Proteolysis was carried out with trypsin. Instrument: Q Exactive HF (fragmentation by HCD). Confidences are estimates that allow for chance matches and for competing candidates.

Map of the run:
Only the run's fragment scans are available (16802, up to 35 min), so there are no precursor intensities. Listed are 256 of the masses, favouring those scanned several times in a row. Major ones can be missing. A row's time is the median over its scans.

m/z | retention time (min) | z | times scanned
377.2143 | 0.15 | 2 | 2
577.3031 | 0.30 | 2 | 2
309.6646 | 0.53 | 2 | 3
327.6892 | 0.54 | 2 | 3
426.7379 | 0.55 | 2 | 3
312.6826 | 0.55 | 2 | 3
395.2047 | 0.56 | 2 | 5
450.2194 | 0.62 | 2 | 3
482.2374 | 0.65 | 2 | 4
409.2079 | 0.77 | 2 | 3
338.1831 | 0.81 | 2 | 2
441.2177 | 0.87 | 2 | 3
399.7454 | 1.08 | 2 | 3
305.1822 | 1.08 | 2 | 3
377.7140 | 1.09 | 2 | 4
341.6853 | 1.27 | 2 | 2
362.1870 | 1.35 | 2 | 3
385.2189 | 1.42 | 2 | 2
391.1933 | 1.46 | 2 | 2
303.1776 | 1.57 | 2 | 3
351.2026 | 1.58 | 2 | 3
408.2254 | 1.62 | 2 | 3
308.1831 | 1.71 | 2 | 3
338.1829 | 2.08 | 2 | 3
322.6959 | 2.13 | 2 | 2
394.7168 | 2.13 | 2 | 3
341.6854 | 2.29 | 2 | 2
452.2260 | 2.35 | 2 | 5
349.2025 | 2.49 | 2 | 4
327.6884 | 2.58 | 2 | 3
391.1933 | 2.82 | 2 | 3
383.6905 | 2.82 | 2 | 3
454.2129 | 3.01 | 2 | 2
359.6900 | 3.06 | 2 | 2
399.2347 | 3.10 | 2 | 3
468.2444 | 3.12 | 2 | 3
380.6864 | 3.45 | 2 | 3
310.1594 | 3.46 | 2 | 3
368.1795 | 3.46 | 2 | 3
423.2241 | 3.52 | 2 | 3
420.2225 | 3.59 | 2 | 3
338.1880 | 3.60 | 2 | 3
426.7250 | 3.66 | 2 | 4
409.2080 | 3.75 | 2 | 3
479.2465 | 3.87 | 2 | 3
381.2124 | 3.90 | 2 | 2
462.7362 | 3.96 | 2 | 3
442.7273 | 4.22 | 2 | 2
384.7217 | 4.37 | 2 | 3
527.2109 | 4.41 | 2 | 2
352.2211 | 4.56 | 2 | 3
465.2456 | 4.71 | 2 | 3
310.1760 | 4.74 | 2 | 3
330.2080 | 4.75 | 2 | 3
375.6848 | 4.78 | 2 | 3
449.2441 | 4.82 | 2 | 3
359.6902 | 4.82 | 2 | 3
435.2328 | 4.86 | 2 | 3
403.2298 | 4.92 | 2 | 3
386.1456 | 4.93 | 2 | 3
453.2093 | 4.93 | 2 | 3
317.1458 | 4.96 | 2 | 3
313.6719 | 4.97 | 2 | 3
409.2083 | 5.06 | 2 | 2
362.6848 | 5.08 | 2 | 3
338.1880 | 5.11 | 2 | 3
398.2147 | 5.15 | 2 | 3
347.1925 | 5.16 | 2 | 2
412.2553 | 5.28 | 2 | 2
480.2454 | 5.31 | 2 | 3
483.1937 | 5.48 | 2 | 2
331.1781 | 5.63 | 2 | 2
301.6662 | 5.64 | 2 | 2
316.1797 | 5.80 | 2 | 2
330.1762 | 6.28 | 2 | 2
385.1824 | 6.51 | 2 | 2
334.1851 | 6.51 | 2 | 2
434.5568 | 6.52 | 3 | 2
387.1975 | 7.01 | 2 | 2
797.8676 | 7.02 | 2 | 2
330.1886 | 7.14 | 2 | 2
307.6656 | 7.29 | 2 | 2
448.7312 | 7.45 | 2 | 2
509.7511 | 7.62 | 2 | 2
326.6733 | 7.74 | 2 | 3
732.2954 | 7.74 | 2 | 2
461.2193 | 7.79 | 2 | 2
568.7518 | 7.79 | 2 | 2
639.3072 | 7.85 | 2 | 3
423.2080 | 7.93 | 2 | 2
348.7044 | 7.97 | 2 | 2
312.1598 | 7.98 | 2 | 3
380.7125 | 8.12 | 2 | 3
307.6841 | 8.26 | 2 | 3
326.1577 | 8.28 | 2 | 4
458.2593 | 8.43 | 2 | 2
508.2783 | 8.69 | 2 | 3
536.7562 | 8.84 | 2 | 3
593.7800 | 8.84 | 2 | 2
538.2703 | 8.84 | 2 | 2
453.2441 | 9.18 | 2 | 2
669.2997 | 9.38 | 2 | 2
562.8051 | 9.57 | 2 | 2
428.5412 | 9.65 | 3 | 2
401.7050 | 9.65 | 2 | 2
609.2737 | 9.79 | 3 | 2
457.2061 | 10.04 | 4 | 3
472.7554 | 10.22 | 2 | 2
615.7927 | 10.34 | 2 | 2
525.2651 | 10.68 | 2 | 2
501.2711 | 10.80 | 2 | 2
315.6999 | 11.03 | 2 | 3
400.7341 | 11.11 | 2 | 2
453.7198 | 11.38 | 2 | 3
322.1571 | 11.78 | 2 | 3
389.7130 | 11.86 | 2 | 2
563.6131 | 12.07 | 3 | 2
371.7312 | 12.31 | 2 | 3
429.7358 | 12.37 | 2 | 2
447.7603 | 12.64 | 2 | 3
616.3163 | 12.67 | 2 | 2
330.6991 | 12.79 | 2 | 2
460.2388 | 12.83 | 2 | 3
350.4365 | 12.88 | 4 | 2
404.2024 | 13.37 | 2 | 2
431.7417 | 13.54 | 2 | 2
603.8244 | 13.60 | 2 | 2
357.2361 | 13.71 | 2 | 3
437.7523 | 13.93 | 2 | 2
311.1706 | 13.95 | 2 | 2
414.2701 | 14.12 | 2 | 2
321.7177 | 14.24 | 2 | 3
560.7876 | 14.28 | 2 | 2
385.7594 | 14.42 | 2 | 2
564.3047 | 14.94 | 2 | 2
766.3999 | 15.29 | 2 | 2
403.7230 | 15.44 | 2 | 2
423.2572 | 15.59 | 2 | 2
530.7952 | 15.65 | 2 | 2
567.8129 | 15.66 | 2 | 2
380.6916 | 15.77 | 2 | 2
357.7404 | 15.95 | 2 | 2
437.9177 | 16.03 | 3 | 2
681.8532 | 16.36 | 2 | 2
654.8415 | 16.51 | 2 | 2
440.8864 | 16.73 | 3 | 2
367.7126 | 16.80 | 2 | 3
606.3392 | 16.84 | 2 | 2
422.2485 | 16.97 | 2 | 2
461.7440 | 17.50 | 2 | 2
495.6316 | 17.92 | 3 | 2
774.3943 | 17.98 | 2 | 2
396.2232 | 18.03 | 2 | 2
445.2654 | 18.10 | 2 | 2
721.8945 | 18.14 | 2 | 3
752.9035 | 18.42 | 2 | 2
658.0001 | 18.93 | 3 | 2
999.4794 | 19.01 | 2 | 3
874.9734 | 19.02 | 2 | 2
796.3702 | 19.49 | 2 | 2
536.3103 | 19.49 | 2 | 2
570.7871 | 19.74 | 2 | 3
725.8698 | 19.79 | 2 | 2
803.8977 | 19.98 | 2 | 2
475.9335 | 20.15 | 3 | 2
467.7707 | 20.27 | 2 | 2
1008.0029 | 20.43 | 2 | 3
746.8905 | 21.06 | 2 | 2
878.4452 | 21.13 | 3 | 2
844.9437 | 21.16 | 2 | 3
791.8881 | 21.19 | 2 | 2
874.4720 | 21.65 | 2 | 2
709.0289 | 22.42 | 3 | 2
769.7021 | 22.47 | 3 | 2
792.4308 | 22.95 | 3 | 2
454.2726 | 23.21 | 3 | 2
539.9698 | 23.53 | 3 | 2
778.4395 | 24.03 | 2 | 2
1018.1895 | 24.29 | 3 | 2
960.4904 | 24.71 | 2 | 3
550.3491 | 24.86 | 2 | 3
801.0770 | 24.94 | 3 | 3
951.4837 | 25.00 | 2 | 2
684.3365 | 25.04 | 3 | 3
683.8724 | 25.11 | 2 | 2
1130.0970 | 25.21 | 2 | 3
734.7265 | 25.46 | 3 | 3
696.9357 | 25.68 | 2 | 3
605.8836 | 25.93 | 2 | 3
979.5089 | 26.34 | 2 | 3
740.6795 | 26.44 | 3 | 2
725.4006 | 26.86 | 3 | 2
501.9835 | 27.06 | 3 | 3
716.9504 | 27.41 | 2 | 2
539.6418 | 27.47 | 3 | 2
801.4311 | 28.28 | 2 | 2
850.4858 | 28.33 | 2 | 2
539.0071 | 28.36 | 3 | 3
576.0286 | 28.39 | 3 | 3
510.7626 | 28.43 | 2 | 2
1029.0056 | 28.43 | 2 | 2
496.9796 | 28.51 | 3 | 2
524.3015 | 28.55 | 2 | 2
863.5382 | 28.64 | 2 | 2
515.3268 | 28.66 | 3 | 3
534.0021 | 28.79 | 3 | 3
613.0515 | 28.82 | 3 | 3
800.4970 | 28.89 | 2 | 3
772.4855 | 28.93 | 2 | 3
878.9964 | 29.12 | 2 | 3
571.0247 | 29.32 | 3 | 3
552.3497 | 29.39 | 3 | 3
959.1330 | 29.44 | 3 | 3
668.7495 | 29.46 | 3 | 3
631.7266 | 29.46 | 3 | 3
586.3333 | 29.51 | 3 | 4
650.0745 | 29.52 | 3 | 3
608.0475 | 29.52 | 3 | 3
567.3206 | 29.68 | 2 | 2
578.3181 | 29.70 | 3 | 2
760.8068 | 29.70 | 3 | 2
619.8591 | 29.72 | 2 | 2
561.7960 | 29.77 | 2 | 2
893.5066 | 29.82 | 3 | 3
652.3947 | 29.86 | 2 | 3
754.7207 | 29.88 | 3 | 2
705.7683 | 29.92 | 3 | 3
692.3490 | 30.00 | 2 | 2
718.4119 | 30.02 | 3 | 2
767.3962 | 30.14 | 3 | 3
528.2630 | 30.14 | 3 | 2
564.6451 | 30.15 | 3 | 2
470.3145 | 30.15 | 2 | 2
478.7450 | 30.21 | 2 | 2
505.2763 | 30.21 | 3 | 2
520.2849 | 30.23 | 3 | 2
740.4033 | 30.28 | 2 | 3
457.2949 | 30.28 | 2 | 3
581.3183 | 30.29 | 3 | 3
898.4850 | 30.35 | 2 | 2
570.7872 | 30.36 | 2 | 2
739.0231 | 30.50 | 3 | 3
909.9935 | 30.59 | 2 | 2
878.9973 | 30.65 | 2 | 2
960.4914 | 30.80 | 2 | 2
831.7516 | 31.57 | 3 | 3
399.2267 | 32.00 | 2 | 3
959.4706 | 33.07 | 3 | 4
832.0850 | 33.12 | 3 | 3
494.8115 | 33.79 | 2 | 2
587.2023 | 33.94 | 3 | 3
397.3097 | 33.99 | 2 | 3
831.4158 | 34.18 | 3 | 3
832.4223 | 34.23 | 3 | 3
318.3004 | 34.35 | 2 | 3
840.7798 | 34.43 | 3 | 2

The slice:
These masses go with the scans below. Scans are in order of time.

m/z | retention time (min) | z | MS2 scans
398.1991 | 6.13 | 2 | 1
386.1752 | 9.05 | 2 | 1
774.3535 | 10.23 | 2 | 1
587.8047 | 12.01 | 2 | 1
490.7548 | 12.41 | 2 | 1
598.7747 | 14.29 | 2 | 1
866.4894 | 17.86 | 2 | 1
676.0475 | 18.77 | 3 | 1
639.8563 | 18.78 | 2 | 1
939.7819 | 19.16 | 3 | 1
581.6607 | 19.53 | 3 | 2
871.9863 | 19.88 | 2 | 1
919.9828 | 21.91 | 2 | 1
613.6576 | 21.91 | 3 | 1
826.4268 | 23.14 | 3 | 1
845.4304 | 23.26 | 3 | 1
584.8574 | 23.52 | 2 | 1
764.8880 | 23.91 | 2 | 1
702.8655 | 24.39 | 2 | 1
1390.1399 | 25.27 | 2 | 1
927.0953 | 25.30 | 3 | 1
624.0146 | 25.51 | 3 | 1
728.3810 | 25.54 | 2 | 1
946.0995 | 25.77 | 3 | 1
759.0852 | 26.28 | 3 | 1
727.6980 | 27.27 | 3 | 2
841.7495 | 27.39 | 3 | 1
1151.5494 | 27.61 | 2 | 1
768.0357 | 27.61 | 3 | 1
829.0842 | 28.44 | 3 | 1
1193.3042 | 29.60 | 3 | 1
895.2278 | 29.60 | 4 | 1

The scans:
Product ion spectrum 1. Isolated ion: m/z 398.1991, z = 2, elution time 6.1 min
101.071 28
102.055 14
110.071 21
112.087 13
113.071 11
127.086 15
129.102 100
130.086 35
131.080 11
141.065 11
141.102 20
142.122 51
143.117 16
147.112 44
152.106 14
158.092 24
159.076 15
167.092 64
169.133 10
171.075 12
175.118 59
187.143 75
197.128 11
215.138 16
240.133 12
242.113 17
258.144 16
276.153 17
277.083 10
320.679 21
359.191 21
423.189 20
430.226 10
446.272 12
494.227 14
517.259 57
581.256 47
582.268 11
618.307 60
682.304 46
Ion assignments: 147.112: y1, 276.153: y2, 423.189: y3, 494.227: y4, 581.256: y5, 682.304: y6, 215.138: b2, 129.102: y1-H2O, 130.086: y1-NH3, 258.144: y2-H2O, 359.191: y3-CH4SO, 430.226: y4-CH4SO, 517.259: y5-CH4SO, 618.307: y6-CH4SO, 197.128: b2-H2O, 187.143: a2, 102.055: Imm-E
Suggested sequence: ITSAM[Oxidation]EK
Est. probability: 99%

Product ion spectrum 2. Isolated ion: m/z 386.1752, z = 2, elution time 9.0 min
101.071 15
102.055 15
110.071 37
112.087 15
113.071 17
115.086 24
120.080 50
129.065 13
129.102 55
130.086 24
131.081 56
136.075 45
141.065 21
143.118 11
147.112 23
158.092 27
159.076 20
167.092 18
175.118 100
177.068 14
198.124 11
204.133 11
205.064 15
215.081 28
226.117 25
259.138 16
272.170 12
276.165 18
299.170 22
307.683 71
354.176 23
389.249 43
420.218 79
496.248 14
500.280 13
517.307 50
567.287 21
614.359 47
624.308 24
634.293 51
Ion assignments: 175.118: y1, 276.165: y2, 420.218: y4, 567.287: y5, 624.308: y6, 205.064: b2, 158.092: y1-NH3, 259.138: y2-NH3, 141.065: b2-CH4SO, 177.068: a2, 354.176: parent-CH4SO^2+, 112.087: Imm-R-NH3, 120.080: Imm-F
Suggested sequence: M[Oxidation]GFGSTR
Est. probability: 99%

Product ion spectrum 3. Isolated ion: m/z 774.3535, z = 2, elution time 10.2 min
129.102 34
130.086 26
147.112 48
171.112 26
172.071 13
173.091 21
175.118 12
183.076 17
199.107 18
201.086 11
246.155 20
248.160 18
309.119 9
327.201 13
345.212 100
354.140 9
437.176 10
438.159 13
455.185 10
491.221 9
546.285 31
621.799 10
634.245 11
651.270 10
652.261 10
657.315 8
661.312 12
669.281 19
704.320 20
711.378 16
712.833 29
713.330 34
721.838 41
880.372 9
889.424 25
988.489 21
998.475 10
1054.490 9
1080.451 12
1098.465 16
Ion assignments: 147.112: y1, 248.160: y2, 345.212: y3, 546.285: y5, 661.312: y6, 889.424: y8, 988.489: y9, 201.086: b2, 129.102: y1-H2O, 130.086: y1-NH3, 327.201: y3-H2O, 183.076: b2-H2O, 354.140: b4-H2O, 173.091: a2, 171.112: PT-CO internal, 172.071: GN internal, 199.107: PT internal
Suggested sequence: EAGNM[Carbamidomethyl]VDLDSNPTK
Est. probability: 55%

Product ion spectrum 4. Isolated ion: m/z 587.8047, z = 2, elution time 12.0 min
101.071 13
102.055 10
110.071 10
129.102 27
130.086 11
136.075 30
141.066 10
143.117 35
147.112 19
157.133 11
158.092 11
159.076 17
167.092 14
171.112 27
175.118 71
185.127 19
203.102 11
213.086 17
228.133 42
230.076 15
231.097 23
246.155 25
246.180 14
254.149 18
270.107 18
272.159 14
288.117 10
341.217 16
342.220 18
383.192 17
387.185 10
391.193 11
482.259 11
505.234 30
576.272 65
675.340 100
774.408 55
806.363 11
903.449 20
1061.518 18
Ion assignments: 175.118: y1, 505.234: y4, 576.272: y5, 675.340: y6, 774.408: y7, 903.449: y8, 1061.518: y10, 171.112: b2, 272.159: b3, 158.092: y1-NH3, 254.149: b3-H2O, 383.192: b4-H2O, 482.259: b5-H2O, 143.117: a2, 141.066: GT-H2O internal, 159.076: GT internal, 203.102: TE-CO internal, 213.086: TE-H2O internal, 231.097: TE internal, 270.107: GTE-H2O internal, 288.117: GTE internal, 387.185: GTEV internal, 101.071: Imm-Q, 102.055: Imm-E
Suggested sequence: LGTEVVASQDR
Est. probability: 99%

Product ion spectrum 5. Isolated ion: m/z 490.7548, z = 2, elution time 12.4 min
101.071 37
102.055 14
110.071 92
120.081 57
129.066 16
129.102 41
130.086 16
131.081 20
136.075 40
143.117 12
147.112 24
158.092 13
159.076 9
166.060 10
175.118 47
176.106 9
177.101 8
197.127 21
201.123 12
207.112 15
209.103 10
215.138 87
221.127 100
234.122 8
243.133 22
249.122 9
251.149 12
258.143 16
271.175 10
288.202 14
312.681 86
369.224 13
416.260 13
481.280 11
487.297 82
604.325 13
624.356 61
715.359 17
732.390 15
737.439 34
Ion assignments: 147.112: y1, 604.325: y5, 732.390: y6, 249.122: b2, 129.102: y1-H2O, 130.086: y1-NH3, 258.143: y2-NH3, 715.359: y6-NH3, 221.127: a2, 101.071: Imm-Q, 102.055: Imm-E, 120.081: Imm-F
Suggested sequence: TFQESLQK
Est. probability: 65%

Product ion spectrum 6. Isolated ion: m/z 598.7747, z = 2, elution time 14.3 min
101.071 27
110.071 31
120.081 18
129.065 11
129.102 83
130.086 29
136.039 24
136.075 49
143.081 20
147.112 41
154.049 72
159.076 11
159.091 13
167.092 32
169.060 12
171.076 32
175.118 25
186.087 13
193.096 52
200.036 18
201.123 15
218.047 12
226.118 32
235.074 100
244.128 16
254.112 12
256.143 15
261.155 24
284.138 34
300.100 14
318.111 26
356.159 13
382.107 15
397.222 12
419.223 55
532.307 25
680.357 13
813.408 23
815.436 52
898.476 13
Ion assignments: 147.112: y1, 261.155: y2, 419.223: y4, 532.307: y5, 815.436: y7, 235.074: b2, 382.107: b3, 129.102: y1-H2O, 130.086: y1-NH3, 244.128: y2-NH3, 898.476: y8-CH4SO, 171.076: b2-CH4SO, 318.111: b3-CH4SO, 397.222: PWI internal, 159.091: Imm-W
Suggested sequence: SM[Oxidation]M[Oxidation]PWISANK
Est. probability: 99%

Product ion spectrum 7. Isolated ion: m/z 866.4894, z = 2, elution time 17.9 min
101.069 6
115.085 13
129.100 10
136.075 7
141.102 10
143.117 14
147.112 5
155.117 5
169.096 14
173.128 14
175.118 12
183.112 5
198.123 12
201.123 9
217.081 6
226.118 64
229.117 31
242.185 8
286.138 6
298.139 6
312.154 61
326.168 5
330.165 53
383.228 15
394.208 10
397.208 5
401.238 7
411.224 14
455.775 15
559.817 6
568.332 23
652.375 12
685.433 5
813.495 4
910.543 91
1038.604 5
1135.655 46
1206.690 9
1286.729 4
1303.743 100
Ion assignments: 175.118: y1, 685.433: y6, 813.495: y8, 910.543: y9, 455.775: y9^2+, 1038.604: y10, 1135.655: y11, 568.332: y11^2+, 1206.690: y12, 1303.743: y13, 652.375: y13^2+, 229.117: b2, 330.165: b3, 559.817: y11-NH3^2+, 312.154: b3-H2O, 411.224: b4-H2O, 201.123: a2, 141.102: PA-CO internal, 169.096: PA internal, 198.123: PQ-CO internal, 217.081: DT internal, 226.118: PQ internal, 394.208: PAPQ internal, 101.069: Imm-Q
Suggested sequence: LDTVPAPQPGAGQLVLR
Est. probability: 99%

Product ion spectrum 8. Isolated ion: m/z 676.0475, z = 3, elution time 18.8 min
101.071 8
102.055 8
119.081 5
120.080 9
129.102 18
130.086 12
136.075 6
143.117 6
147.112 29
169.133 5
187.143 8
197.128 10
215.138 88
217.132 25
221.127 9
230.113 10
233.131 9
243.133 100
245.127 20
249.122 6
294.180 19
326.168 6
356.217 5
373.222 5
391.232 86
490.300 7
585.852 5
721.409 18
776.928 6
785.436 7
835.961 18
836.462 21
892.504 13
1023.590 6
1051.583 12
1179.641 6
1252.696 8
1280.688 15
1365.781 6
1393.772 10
Ion assignments: 147.112: y1, 294.180: y2, 391.232: y3, 490.300: y4, 585.852: y11^2+, 721.409: y14^2+, 785.436: y15^2+, 835.961: y16^2+, 892.504: y17^2+, 243.133: b2, 356.217: b3, 129.102: y1-H2O, 130.086: y1-NH3, 373.222: y3-H2O, 776.928: y15-NH3^2+, 215.138: a2, 169.133: VP-CO internal, 197.128: VP internal, 217.132: PF-CO internal, 230.113: TQ internal, 245.127: PF internal, 101.071: Imm-Q, 102.055: Imm-E, 120.080: Imm-F, 836.462: y16^2+ isotope
Suggested sequence: IEITQGVDSARPIGVVPFK
Est. probability: 99%

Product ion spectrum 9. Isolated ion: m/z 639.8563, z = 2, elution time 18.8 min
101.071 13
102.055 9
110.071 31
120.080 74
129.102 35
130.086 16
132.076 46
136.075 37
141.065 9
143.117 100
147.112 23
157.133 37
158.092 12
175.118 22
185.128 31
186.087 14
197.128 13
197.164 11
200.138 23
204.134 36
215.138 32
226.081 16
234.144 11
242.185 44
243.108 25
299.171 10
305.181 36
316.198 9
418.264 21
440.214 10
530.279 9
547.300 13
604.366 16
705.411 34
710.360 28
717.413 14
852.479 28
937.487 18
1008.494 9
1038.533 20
Ion assignments: 147.112: y1, 204.134: y2, 305.181: y3, 418.264: y4, 604.366: y6, 705.411: y7, 852.479: y8, 185.128: b2, 299.171: b3, 129.102: y1-H2O, 130.086: y1-NH3, 157.133: a2, 101.071: Imm-Q, 120.080: Imm-F
Suggested sequence: LANQFTSVLTGK
Est. probability: 99%
Looks chimeric with: ELTGGIYFGAPR (2+, m/z 640.83): 175.118: y1, 547.300: y5, 710.360: y6, 937.487: y9, 1038.533: y10

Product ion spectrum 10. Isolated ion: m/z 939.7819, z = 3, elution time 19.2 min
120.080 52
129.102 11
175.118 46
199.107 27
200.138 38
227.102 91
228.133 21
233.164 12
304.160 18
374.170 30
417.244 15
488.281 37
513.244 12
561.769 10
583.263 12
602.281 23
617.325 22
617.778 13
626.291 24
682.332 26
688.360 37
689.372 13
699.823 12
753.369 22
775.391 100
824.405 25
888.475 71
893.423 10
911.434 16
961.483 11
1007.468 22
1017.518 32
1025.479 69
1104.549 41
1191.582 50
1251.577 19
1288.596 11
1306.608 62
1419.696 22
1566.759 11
Ion assignments: 175.118: y1, 304.160: y2, 417.244: y3, 488.281: y4, 617.325: y5, 688.360: y6, 775.391: y7, 888.475: y8, 1017.518: y9, 1104.549: y10, 1191.582: y11, 1306.608: y12, 1419.696: y13, 1566.759: y14, 228.133: b2, 583.263: b5, 682.332: b6, 753.369: b7, 824.405: b8, 911.434: b9, 1025.479: b10, 513.244: b10^2+, 561.769: b11^2+, 1251.577: b12, 626.291: b12^2+, 699.823: b13^2+, 1288.596: y12-H2O, 689.372: b7-CH4SO, 893.423: b9-H2O, 961.483: b10-CH4SO, 1007.468: b10-H2O, 617.778: b12-NH3^2+, 200.138: a2, 199.107: PE-CO internal, 227.102: PE internal, 374.170: PEF internal, 602.281: PEFLD internal, 120.080: Imm-F
Suggested sequence: NIAM[Oxidation]HVAASNPEFLDSSEISAEAIER
Est. probability: 99%

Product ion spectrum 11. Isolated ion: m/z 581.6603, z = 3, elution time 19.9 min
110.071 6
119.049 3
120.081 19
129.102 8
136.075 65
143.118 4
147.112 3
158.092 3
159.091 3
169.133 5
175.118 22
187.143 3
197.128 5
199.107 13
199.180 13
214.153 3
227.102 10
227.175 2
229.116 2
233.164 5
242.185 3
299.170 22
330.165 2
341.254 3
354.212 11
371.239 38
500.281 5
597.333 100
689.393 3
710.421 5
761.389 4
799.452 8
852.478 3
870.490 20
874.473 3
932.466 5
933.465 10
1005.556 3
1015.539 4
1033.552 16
Ion assignments: 175.118: y1, 371.239: y3, 500.281: y4, 597.333: y5, 299.170: y5^2+, 710.421: y6, 242.185: b2, 341.254: b3, 799.452: b7, 870.490: b8, 1033.552: b9, 158.092: y1-NH3, 354.212: y3-NH3, 852.478: b8-H2O, 1015.539: b9-H2O, 1005.556: a9, 169.133: PV-CO internal, 197.128: PV internal, 199.107: PE-CO internal, 227.102: PE internal, 229.116: VE internal, 330.165: VET internal, 136.075: Imm-Y
Suggested sequence: KLVETLDAYIPEPVR
Est. probability: 99%

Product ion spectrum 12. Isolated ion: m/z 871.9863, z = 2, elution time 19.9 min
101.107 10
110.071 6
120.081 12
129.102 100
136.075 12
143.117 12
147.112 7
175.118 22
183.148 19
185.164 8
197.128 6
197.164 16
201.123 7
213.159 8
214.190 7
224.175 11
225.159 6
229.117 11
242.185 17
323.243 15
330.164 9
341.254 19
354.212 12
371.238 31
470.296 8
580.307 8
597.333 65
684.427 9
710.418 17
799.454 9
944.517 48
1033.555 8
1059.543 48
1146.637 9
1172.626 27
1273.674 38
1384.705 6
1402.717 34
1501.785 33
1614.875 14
Same neutral mass as scan 11, in a different charge state and at about the same time. The peaks in common include scan 11's b2, b3, b7, b9, y1, y3, y5 and y6.
Ion assignments: 175.118: y1, 371.238: y3, 597.333: y5, 710.418: y6, 944.517: y8, 1059.543: y9, 1172.626: y10, 1273.674: y11, 1402.717: y12, 1501.785: y13, 1614.875: y14, 242.185: b2, 341.254: b3, 470.296: b4, 684.427: b6, 799.454: b7, 1033.555: b9, 1146.637: b10, 354.212: y3-NH3, 580.307: y5-NH3, 1384.705: y12-H2O, 224.175: b2-H2O, 225.159: b2-NH3, 323.243: b3-H2O, 101.107: a1, 214.190: a2, 185.164: LV-CO internal, 197.128: PV internal, 201.123: VE-CO internal, 213.159: LV internal, 229.117: VE internal, 330.164: VET internal, 136.075: Imm-Y
Suggested sequence: KLVETLDAYIPEPVR
Est. probability: 99%

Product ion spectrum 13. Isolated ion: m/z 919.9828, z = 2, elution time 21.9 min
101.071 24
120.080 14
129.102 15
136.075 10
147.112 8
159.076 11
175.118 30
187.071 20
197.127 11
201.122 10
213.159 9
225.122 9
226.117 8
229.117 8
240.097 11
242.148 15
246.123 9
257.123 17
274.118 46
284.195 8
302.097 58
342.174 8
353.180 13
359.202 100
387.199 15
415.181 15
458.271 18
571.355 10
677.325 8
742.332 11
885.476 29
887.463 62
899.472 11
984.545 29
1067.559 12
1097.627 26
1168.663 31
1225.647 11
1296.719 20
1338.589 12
Ion assignments: 175.118: y1, 359.202: y3, 458.271: y4, 571.355: y5, 885.476: y8, 984.545: y9, 1097.627: y10, 1168.663: y11, 1296.719: y12, 187.071: b2, 302.097: b3, 415.181: b4, 742.332: b7, 342.174: y3-NH3, 159.076: a2, 197.127: VP internal, 201.122: DL-CO internal, 213.159: LV internal, 229.117: DL internal, 242.148: LQ internal, 257.123: QQ internal, 284.195: ALV internal, 101.071: Imm-Q
Suggested sequence: DADLQQALVNAELVPSR
Est. probability: 99%

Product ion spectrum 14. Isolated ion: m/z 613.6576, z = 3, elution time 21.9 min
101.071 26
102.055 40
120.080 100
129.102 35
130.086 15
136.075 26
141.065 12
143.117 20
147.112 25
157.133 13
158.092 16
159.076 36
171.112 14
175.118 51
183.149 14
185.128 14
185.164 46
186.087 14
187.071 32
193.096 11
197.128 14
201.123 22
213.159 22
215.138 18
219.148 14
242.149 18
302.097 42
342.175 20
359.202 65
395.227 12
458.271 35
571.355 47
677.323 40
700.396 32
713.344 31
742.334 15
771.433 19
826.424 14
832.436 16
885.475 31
Same neutral mass as scan 13, in a different charge state and at about the same time. Shared peaks include that scan's b2, b3, b7, y1, y3, y4, y5 and y8.
Ion assignments: 175.118: y1, 359.202: y3, 458.271: y4, 571.355: y5, 700.396: y6, 771.433: y7, 885.475: y8, 187.071: b2, 302.097: b3, 742.334: b7, 158.092: y1-NH3, 342.175: y3-NH3, 159.076: a2, 157.133: AL-CO internal, 185.128: AL internal, 185.164: LV-CO internal, 186.087: NA internal, 197.128: VP internal, 213.159: LV internal, 242.149: LQ internal, 101.071: Imm-Q, 102.055: Imm-E
Suggested sequence: DADLQQALVNAELVPSR
Est. probability: 99%

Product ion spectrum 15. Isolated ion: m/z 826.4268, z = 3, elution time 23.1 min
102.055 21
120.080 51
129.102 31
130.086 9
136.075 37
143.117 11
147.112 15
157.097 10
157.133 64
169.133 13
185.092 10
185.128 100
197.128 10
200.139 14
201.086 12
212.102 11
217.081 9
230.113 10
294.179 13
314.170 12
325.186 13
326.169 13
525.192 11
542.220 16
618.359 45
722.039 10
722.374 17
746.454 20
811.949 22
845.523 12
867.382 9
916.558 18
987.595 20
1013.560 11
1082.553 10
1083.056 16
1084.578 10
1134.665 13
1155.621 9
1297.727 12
Ion assignments: 147.112: y1, 294.179: y2, 618.359: y5, 746.454: y6, 845.523: y7, 916.558: y8, 987.595: y9, 1134.665: y10, 1297.727: y11, 811.949: y14^2+, 1082.553: y19^2+, 722.039: y19^3+, 185.128: b2, 314.170: b3, 129.102: y1-H2O, 130.086: y1-NH3, 157.133: a2, 157.097: PS-CO internal, 169.133: PV-CO internal, 185.092: PS internal, 197.128: PV internal, 201.086: AE internal, 212.102: NP internal, 217.081: SE internal, 325.186: PNL internal, 326.169: PVE internal, 542.220: PSENN internal, 102.055: Imm-E, 120.080: Imm-F, 136.075: Imm-Y, 722.374: y19^3+ isotope, 1083.056: y19^2+ isotope
Suggested sequence: LAEPSENNPVEYFAAVKPNLFK
Est. probability: 99%

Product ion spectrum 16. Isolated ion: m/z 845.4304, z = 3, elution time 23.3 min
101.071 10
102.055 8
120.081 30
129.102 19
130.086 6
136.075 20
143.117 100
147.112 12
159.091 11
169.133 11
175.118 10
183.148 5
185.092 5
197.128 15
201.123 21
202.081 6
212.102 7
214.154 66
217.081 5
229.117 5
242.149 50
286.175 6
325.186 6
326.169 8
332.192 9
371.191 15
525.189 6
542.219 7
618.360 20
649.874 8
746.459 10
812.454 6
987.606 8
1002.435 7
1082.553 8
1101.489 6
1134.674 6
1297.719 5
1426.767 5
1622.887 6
Ion assignments: 147.112: y1, 618.360: y5, 746.459: y6, 1297.719: y11, 1426.767: y12, 1622.887: y14, 1082.553: y19^2+, 242.149: b2, 371.191: b3, 129.102: y1-H2O, 130.086: y1-NH3, 143.117: a1, 214.154: a2, 169.133: PV-CO internal, 185.092: PS internal, 197.128: PV internal, 201.123: VE-CO internal, 212.102: NP internal, 217.081: SE internal, 229.117: VE internal, 325.186: PNL internal, 326.169: PVE internal, 542.219: PSENN internal, 102.055: Imm-E, 120.081: Imm-F, 136.075: Imm-Y
Suggested sequence: [Carbamidomethyl]-LAEPSENNPVEYFAAVKPNLFK
Est. probability: 35%

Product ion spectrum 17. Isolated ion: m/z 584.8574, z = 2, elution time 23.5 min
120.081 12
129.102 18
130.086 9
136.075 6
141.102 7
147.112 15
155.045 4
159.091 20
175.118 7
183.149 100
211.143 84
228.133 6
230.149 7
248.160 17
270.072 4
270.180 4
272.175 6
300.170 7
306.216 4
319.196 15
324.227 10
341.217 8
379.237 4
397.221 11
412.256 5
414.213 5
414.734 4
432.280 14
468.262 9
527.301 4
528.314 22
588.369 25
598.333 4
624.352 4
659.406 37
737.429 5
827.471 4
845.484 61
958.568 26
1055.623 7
Ion assignments: 147.112: y1, 248.160: y2, 319.196: y3, 432.280: y4, 588.369: y6, 659.406: y7, 845.484: y8, 958.568: y9, 1055.623: y10, 528.314: y10^2+, 211.143: b2, 324.227: b3, 737.429: b7, 129.102: y1-H2O, 130.086: y1-NH3, 230.149: y2-H2O, 827.471: y8-H2O, 414.734: y8-NH3^2+, 306.216: b3-H2O, 183.149: a2, 228.133: AGV internal, 270.180: GVL internal, 272.175: LW-CO internal, 300.170: LW internal, 341.217: AGVL internal, 397.221: PLW internal, 414.213: WAGV internal, 468.262: PLWA internal, 624.352: PLWAGV internal, 159.091: Imm-W
Suggested sequence: LPLWAGVLATK
Est. probability: 99%

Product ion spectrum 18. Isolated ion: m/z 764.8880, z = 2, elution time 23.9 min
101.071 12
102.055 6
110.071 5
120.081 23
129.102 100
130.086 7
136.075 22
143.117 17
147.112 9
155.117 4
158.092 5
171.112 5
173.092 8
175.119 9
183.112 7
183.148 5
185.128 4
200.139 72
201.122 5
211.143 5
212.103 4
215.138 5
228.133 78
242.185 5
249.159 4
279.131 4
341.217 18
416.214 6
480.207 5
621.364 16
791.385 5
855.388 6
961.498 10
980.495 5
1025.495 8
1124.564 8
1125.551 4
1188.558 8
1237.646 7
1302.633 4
Ion assignments: 147.112: y1, 480.207: y4, 855.388: y7, 1025.495: y9, 1188.558: y10, 228.133: b2, 341.217: b3, 130.086: y1-NH3, 416.214: y4-CH4SO, 791.385: y7-CH4SO, 961.498: y9-CH4SO, 1124.564: y10-CH4SO, 1237.646: y11-CH4SO, 129.102: a1, 200.139: a2, 143.117: GI-CO internal, 171.112: GI internal, 185.128: AL internal, 120.081: Imm-F, 136.075: Imm-Y
Suggested sequence: [Carbamidomethyl]-VALYGIDFLM[Oxidation]ADK
Est. probability: 70%

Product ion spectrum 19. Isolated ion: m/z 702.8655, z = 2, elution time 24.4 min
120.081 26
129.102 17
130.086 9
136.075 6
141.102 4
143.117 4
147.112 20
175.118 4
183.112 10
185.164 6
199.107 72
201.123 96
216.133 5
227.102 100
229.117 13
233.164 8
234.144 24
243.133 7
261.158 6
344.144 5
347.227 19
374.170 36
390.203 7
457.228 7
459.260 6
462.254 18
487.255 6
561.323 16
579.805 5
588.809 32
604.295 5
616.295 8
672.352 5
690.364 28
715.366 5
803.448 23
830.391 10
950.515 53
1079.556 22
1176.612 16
Ion assignments: 147.112: y1, 234.144: y2, 347.227: y3, 462.254: y4, 561.323: y5, 690.364: y6, 803.448: y7, 950.515: y8, 1079.556: y9, 1176.612: y10, 588.809: y10^2+, 229.117: b2, 715.366: b6, 129.102: y1-H2O, 130.086: y1-NH3, 216.133: y2-H2O, 672.352: y6-H2O, 579.805: y10-H2O^2+, 201.123: a2, 199.107: PE-CO internal, 227.102: PE internal, 233.164: FI-CO internal, 243.133: IE internal, 261.158: FI internal, 344.144: EVD internal, 374.170: PEF internal, 390.203: EFI internal, 457.228: IEVD internal, 487.255: LPEF internal, 616.295: PEFIE internal, 120.081: Imm-F
Suggested sequence: DLPEFIEVDLSK
Est. probability: 99%

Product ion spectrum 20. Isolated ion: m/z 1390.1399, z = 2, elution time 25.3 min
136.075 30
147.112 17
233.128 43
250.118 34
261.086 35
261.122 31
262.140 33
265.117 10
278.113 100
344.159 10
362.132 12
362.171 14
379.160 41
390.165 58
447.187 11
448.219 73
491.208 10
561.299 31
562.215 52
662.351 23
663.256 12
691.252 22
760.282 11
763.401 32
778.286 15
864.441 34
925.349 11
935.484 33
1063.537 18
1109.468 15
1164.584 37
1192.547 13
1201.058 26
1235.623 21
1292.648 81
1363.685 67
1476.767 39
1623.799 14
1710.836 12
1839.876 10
Ion assignments: 147.112: y1, 262.140: y2, 448.219: y3, 561.299: y4, 662.351: y5, 763.401: y6, 864.441: y7, 935.484: y8, 1063.537: y9, 1164.584: y10, 1235.623: y11, 1292.648: y12, 1363.685: y13, 1476.767: y14, 1201.058: y22^2+, 278.113: b2, 379.160: b3, 1192.547: y22-NH3^2+, 261.086: b2-NH3, 362.132: b3-NH3, 250.118: a2, 233.128: PY-CO internal, 261.122: PY internal, 265.117: YT internal, 344.159: YTP-H2O internal, 362.171: YTP internal, 390.165: PYE internal, 447.187: PYEG internal, 562.215: PYEGD internal, 691.252: PYEGDE internal, 136.075: Imm-Y
Suggested sequence: NYTPYEGDESFLAGATQATTTLWDK
Est. probability: 99%

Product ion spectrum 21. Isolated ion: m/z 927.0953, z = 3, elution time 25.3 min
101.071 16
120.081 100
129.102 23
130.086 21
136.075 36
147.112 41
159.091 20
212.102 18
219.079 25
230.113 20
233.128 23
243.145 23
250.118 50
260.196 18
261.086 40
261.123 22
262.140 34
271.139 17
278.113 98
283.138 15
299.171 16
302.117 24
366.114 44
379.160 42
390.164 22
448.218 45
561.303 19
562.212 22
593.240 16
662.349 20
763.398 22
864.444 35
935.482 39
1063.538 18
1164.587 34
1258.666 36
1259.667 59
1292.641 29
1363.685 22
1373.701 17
Same neutral mass as scan 20, at another charge and at about the same time. Recurring here: scan 20's y5, y6, y7, y8, y9, y10, y12 and y13.
Ion assignments: 147.112: y1, 262.140: y2, 448.218: y3, 561.303: y4, 662.349: y5, 763.398: y6, 864.444: y7, 935.482: y8, 1063.538: y9, 1164.587: y10, 1292.641: y12, 1363.685: y13, 278.113: b2, 379.160: b3, 129.102: y1-H2O, 130.086: y1-NH3, 261.086: b2-NH3, 250.118: a2, 212.102: TQ-H2O internal, 230.113: TQ internal, 233.128: PY-CO internal, 261.123: PY internal, 390.164: PYE internal, 562.212: PYEGD internal, 101.071: Imm-Q, 120.081: Imm-F, 136.075: Imm-Y, 159.091: Imm-W
Suggested sequence: NYTPYEGDESFLAGATQATTTLWDK
Est. probability: 99%

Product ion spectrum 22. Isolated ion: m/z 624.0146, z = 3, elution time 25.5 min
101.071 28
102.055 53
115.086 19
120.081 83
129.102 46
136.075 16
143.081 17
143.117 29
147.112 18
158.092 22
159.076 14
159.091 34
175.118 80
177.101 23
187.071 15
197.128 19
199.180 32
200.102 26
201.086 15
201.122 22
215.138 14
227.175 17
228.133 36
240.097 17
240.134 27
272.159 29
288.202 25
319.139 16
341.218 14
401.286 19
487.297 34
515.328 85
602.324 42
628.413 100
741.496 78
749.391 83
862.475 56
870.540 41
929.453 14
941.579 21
Ion assignments: 175.118: y1, 288.202: y2, 401.286: y3, 515.328: y4, 628.413: y5, 741.496: y6, 870.540: y7, 941.579: y8, 929.453: b8, 158.092: y1-NH3, 862.475: y15-NH3^2+, 240.134: b2-H2O, 102.055: a1, 199.180: LL-CO internal, 201.086: AE internal, 227.175: LL internal, 228.133: LN internal, 341.218: LLN internal
Suggested sequence: EKSVEELNAELLNLLR
Est. probability: 99%

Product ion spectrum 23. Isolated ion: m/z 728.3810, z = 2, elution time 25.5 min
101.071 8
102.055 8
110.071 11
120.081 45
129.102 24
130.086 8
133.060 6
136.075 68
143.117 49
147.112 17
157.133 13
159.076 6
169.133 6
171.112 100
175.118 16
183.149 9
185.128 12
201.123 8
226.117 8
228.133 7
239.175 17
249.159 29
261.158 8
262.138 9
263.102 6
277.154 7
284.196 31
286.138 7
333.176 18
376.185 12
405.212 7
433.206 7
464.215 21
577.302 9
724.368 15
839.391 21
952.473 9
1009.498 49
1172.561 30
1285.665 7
Ion assignments: 147.112: y1, 262.138: y2, 333.176: y3, 464.215: y4, 577.302: y5, 724.368: y6, 839.391: y7, 952.473: y8, 1009.498: y9, 1172.561: y10, 171.112: b2, 284.196: b3, 129.102: y1-H2O, 130.086: y1-NH3, 143.117: a2, 157.133: AL-CO internal, 185.128: AL internal, 249.159: LY-CO internal, 261.158: FL internal, 263.102: DF internal, 277.154: LY internal, 286.138: GID internal, 376.185: IDF internal, 405.212: ALYG internal, 433.206: GIDF internal, 120.081: Imm-F, 136.075: Imm-Y
Suggested sequence: VALYGIDFLMADK
Est. probability: 99%

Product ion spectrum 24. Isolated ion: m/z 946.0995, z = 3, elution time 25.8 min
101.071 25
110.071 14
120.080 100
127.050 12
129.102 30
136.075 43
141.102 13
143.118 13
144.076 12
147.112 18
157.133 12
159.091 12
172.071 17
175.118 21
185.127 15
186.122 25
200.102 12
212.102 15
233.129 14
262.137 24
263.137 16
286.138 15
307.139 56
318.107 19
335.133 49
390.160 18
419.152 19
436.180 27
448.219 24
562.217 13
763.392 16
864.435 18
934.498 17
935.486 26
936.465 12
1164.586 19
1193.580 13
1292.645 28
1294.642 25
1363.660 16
Compared with scan 20, this peptide measures about 57.01 Da heavier. Recurring here: that scan's y2, y3, y6, y7, y8, y10, y12 and y13. Shifted by that mass: scan 20's b2 to 335.133, b3 to 436.180.
Ion assignments: 147.112: y1, 262.137: y2, 448.219: y3, 763.392: y6, 864.435: y7, 935.486: y8, 1164.586: y10, 1292.645: y12, 1363.660: y13, 172.071: b1, 335.133: b2, 436.180: b3, 129.102: y1-H2O, 318.107: b2-NH3, 419.152: b3-NH3, 144.076: a1, 307.139: a2, 157.133: LA-CO internal, 185.127: LA internal, 200.102: QA internal, 101.071: Imm-Q, 120.080: Imm-F, 136.075: Imm-Y, 159.091: Imm-W
Suggested sequence: [Carbamidomethyl]-NYTPYEGDESFLAGATQATTTLWDK
Est. probability: 85%

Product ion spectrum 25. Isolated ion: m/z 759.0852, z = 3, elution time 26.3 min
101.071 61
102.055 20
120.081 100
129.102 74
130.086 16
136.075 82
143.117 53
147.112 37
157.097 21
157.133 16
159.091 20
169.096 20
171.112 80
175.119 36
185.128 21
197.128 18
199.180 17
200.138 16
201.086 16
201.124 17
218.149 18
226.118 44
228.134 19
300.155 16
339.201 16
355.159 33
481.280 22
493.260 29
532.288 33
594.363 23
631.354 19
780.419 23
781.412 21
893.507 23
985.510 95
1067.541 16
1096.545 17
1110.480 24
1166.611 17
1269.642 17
Ion assignments: 147.112: y1, 218.149: y2, 532.288: y4, 631.354: y5, 985.510: y8, 493.260: y8^2+, 1269.642: y11, 171.112: b2, 300.155: b3, 780.419: b9, 893.507: b10, 129.102: y1-H2O, 130.086: y1-NH3, 200.138: y2-H2O, 201.124: y2-NH3, 1096.545: y9-NH3, 143.117: a2, 157.097: GV internal, 157.133: LA-CO internal, 169.096: PA internal, 185.128: LA internal, 201.086: AE internal, 226.118: QP internal, 228.134: VQ internal, 339.201: PAGL internal, 355.159: PQE internal, 481.280: PAGLAA internal, 101.071: Imm-Q, 102.055: Imm-E, 159.091: Imm-W
Suggested sequence: VAEPAGLAALLGVQPQEVWQAK
Est. probability: 90%

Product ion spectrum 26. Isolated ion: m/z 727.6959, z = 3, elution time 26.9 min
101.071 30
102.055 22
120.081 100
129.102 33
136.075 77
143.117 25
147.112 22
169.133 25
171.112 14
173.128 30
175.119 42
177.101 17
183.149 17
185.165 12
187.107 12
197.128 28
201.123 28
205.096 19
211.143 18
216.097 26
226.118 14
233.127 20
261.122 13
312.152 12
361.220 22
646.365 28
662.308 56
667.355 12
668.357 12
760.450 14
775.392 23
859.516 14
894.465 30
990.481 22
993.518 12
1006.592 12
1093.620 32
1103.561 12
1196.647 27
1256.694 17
Ion assignments: 175.119: y1, 361.220: y3, 662.308: y6, 775.392: y7, 990.481: y9, 1103.561: y10, 201.123: b2, 312.152: b3-H2O, 173.128: a2, 101.071: Imm-Q, 102.055: Imm-E, 136.075: Imm-Y
Suggested sequence: SLEQNYTEILSQLGEDVSR
Est. probability: 45%
Also possible: SLEQNYTEILSQIGEDVSR (45%)

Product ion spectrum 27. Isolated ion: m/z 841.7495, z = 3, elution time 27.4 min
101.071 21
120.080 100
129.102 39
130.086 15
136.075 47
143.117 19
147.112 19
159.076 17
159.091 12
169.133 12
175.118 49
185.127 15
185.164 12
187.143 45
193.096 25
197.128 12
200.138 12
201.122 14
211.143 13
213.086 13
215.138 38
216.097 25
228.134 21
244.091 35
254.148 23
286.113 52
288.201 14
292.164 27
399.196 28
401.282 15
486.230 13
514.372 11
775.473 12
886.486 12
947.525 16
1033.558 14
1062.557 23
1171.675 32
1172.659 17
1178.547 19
Ion assignments: 175.118: y1, 288.201: y2, 401.282: y3, 514.372: y4, 775.473: y6, 947.525: y8, 1062.557: y9, 159.076: b2, 254.148: b3-H2O, 216.097: TGG internal, 120.080: Imm-F
Suggested sequence: GTIAEDLNDGLTGGFN[Deamidated]GDNFLLIR
Est. probability: 90%

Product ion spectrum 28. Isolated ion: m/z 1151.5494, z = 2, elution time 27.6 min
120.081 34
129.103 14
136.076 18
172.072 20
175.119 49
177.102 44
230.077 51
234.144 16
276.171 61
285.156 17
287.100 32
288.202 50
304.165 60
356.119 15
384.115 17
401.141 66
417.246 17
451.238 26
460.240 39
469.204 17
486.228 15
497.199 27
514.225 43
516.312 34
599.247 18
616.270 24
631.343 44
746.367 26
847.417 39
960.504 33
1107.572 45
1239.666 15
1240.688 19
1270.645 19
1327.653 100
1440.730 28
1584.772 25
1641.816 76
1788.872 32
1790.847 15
Ion assignments: 175.119: y1, 288.202: y2, 417.246: y3, 516.312: y4, 631.343: y5, 746.367: y6, 847.417: y7, 960.504: y8, 1107.572: y9, 1270.645: y10, 1327.653: y11, 1440.730: y12, 1584.772: y14, 1641.816: y15, 1788.872: y16, 230.077: b2, 287.100: b3, 401.141: b4, 514.225: b5, 384.115: b4-NH3, 497.199: b5-NH3, 486.228: a5, 172.072: GN internal, 285.156: GNL internal, 120.081: Imm-F, 136.076: Imm-Y
Suggested sequence: NDGNLFGGSIGYFLTDDVELR
Est. probability: 99%

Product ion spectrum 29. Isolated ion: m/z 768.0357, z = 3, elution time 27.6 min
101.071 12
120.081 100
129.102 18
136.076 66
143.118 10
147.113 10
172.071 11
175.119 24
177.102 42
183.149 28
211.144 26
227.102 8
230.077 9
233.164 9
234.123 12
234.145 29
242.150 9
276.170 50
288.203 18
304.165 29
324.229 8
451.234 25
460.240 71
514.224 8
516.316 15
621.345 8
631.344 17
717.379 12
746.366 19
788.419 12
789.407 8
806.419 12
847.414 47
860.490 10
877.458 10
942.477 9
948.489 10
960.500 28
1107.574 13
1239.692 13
The same neutral mass as scan 28, in a different charge state and at about the same time. Recurring here: that scan's y1, y2, y4, y5, y6, y7, y8 and y9.
Ion assignments: 175.119: y1, 288.203: y2, 516.316: y4, 631.344: y5, 746.366: y6, 847.414: y7, 960.500: y8, 1107.574: y9, 230.077: b2, 514.224: b5, 172.071: GN internal, 120.081: Imm-F, 136.076: Imm-Y
Suggested sequence: NDGNLFGGSIGYFLTDDVELR
Est. probability: 99%

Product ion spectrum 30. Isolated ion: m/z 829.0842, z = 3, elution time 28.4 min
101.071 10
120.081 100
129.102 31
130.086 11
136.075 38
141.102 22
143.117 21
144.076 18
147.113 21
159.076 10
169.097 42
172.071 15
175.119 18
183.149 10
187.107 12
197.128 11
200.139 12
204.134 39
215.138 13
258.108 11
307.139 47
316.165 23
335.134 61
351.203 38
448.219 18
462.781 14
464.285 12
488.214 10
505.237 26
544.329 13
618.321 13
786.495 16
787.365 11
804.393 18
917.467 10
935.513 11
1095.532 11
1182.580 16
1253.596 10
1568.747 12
Ion assignments: 147.113: y1, 204.134: y2, 351.203: y3, 464.285: y4, 935.513: y8, 1095.532: y9, 1182.580: y10, 1253.596: y11, 1568.747: y14, 172.071: b1, 335.134: b2, 448.219: b3, 505.237: b4, 618.321: b5, 804.393: b7, 917.467: b8, 129.102: y1-H2O, 130.086: y1-NH3, 187.107: y2-NH3, 488.214: b4-NH3, 787.365: b7-NH3, 144.076: a1, 307.139: a2, 141.102: PA-CO internal, 159.076: AS internal, 169.097: PA internal, 258.108: QE internal, 316.165: PAF internal, 101.071: Imm-Q, 120.081: Imm-F, 136.075: Imm-Y
Suggested sequence: [Carbamidomethyl]-NYLGIEGIPAFASC[Carbamidomethyl]TQELLFGK
Est. probability: 85%

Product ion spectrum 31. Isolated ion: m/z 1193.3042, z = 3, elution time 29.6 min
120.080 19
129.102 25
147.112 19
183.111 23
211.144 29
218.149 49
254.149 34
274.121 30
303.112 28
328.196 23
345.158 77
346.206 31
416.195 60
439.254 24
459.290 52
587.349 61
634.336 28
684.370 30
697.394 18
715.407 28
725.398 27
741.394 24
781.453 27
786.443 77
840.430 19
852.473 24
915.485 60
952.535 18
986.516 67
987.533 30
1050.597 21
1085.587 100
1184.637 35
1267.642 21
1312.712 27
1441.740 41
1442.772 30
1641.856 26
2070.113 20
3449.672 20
Ion assignments: 147.112: y1, 218.149: y2, 346.206: y3, 459.290: y4, 587.349: y6, 715.407: y7, 786.443: y8, 915.485: y9, 986.516: y10, 1085.587: y11, 1312.712: y13, 1641.856: y16, 274.121: b2, 345.158: b3, 416.195: b4, 725.398: b7, 129.102: y1-H2O, 328.196: y3-H2O, 211.144: PL internal, 303.112: C[Carbamidomethyl]AA internal, 439.254: PLVE internal
Suggested sequence: LC[Carbamidomethyl]AAPLVEGTLAAVVAANSGASLEQVVAEAQGALQAK
Est. probability: 90%

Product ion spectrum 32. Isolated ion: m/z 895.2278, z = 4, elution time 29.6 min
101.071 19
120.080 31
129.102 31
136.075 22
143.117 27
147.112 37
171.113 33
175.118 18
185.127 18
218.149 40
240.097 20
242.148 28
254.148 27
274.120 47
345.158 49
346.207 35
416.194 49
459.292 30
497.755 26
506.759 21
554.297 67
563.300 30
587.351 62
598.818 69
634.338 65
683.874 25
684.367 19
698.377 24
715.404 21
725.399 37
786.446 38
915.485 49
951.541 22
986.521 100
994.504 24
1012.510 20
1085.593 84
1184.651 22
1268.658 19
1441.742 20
Same neutral mass as scan 31, in a different charge state and at about the same time. Shared peaks include that scan's y3, y4, y6, y7, y8, y9, y10 and y11.
Ion assignments: 147.112: y1, 218.149: y2, 346.207: y3, 459.292: y4, 587.351: y6, 715.404: y7, 786.446: y8, 915.485: y9, 986.521: y10, 1085.593: y11, 1184.651: y12, 1441.742: y14, 274.120: b2, 345.158: b3, 416.194: b4, 725.399: b7, 1012.510: b10, 129.102: y1-H2O, 698.377: y7-NH3, 994.504: b10-H2O, 143.117: AV-CO internal, 171.113: AV internal, 185.127: LA internal, 242.148: LQ internal, 101.071: Imm-Q
Suggested sequence: LC[Carbamidomethyl]AAPLVEGTLAAVVAANSGASLEQVVAEAQGALQAK
Est. probability: 90%

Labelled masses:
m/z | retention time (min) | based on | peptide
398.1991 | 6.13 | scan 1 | ITSAM[Oxidation]EK
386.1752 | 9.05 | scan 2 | M[Oxidation]GFGSTR
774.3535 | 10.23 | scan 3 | EAGNM[Carbamidomethyl]VDLDSNPTK (uncertain)
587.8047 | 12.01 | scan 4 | LGTEVVASQDR
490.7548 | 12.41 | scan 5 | TFQESLQK (uncertain)
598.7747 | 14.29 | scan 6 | SM[Oxidation]M[Oxidation]PWISANK
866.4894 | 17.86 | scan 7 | LDTVPAPQPGAGQLVLR
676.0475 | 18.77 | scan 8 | IEITQGVDSARPIGVVPFK
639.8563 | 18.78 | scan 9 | LANQFTSVLTGK
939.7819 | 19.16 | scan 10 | NIAM[Oxidation]HVAASNPEFLDSSEISAEAIER
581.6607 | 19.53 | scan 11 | KLVETLDAYIPEPVR
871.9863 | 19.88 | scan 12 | KLVETLDAYIPEPVR
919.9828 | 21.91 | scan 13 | DADLQQALVNAELVPSR
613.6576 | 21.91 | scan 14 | DADLQQALVNAELVPSR
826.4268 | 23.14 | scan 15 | LAEPSENNPVEYFAAVKPNLFK
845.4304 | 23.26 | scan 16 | [Carbamidomethyl]-LAEPSENNPVEYFAAVKPNLFK (only a guess)
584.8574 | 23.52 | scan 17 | LPLWAGVLATK
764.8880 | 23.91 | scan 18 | [Carbamidomethyl]-VALYGIDFLM[Oxidation]ADK (uncertain)
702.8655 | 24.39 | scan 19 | DLPEFIEVDLSK
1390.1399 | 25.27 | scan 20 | NYTPYEGDESFLAGATQATTTLWDK
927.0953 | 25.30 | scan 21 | NYTPYEGDESFLAGATQATTTLWDK
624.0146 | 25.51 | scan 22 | EKSVEELNAELLNLLR
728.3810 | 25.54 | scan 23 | VALYGIDFLMADK
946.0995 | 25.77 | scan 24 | [Carbamidomethyl]-NYTPYEGDESFLAGATQATTTLWDK
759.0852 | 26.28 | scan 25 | VAEPAGLAALLGVQPQEVWQAK
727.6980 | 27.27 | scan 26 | SLEQNYTEILSQLGEDVSR (I or L uncertain)
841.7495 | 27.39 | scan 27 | GTIAEDLNDGLTGGFN[Deamidated]GDNFLLIR
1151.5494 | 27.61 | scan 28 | NDGNLFGGSIGYFLTDDVELR
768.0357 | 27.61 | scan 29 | NDGNLFGGSIGYFLTDDVELR
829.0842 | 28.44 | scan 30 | [Carbamidomethyl]-NYLGIEGIPAFASC[Carbamidomethyl]TQELLFGK
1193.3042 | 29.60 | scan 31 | LC[Carbamidomethyl]AAPLVEGTLAAVVAANSGASLEQVVAEAQGALQAK
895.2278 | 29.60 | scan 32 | LC[Carbamidomethyl]AAPLVEGTLAAVVAANSGASLEQVVAEAQGALQAK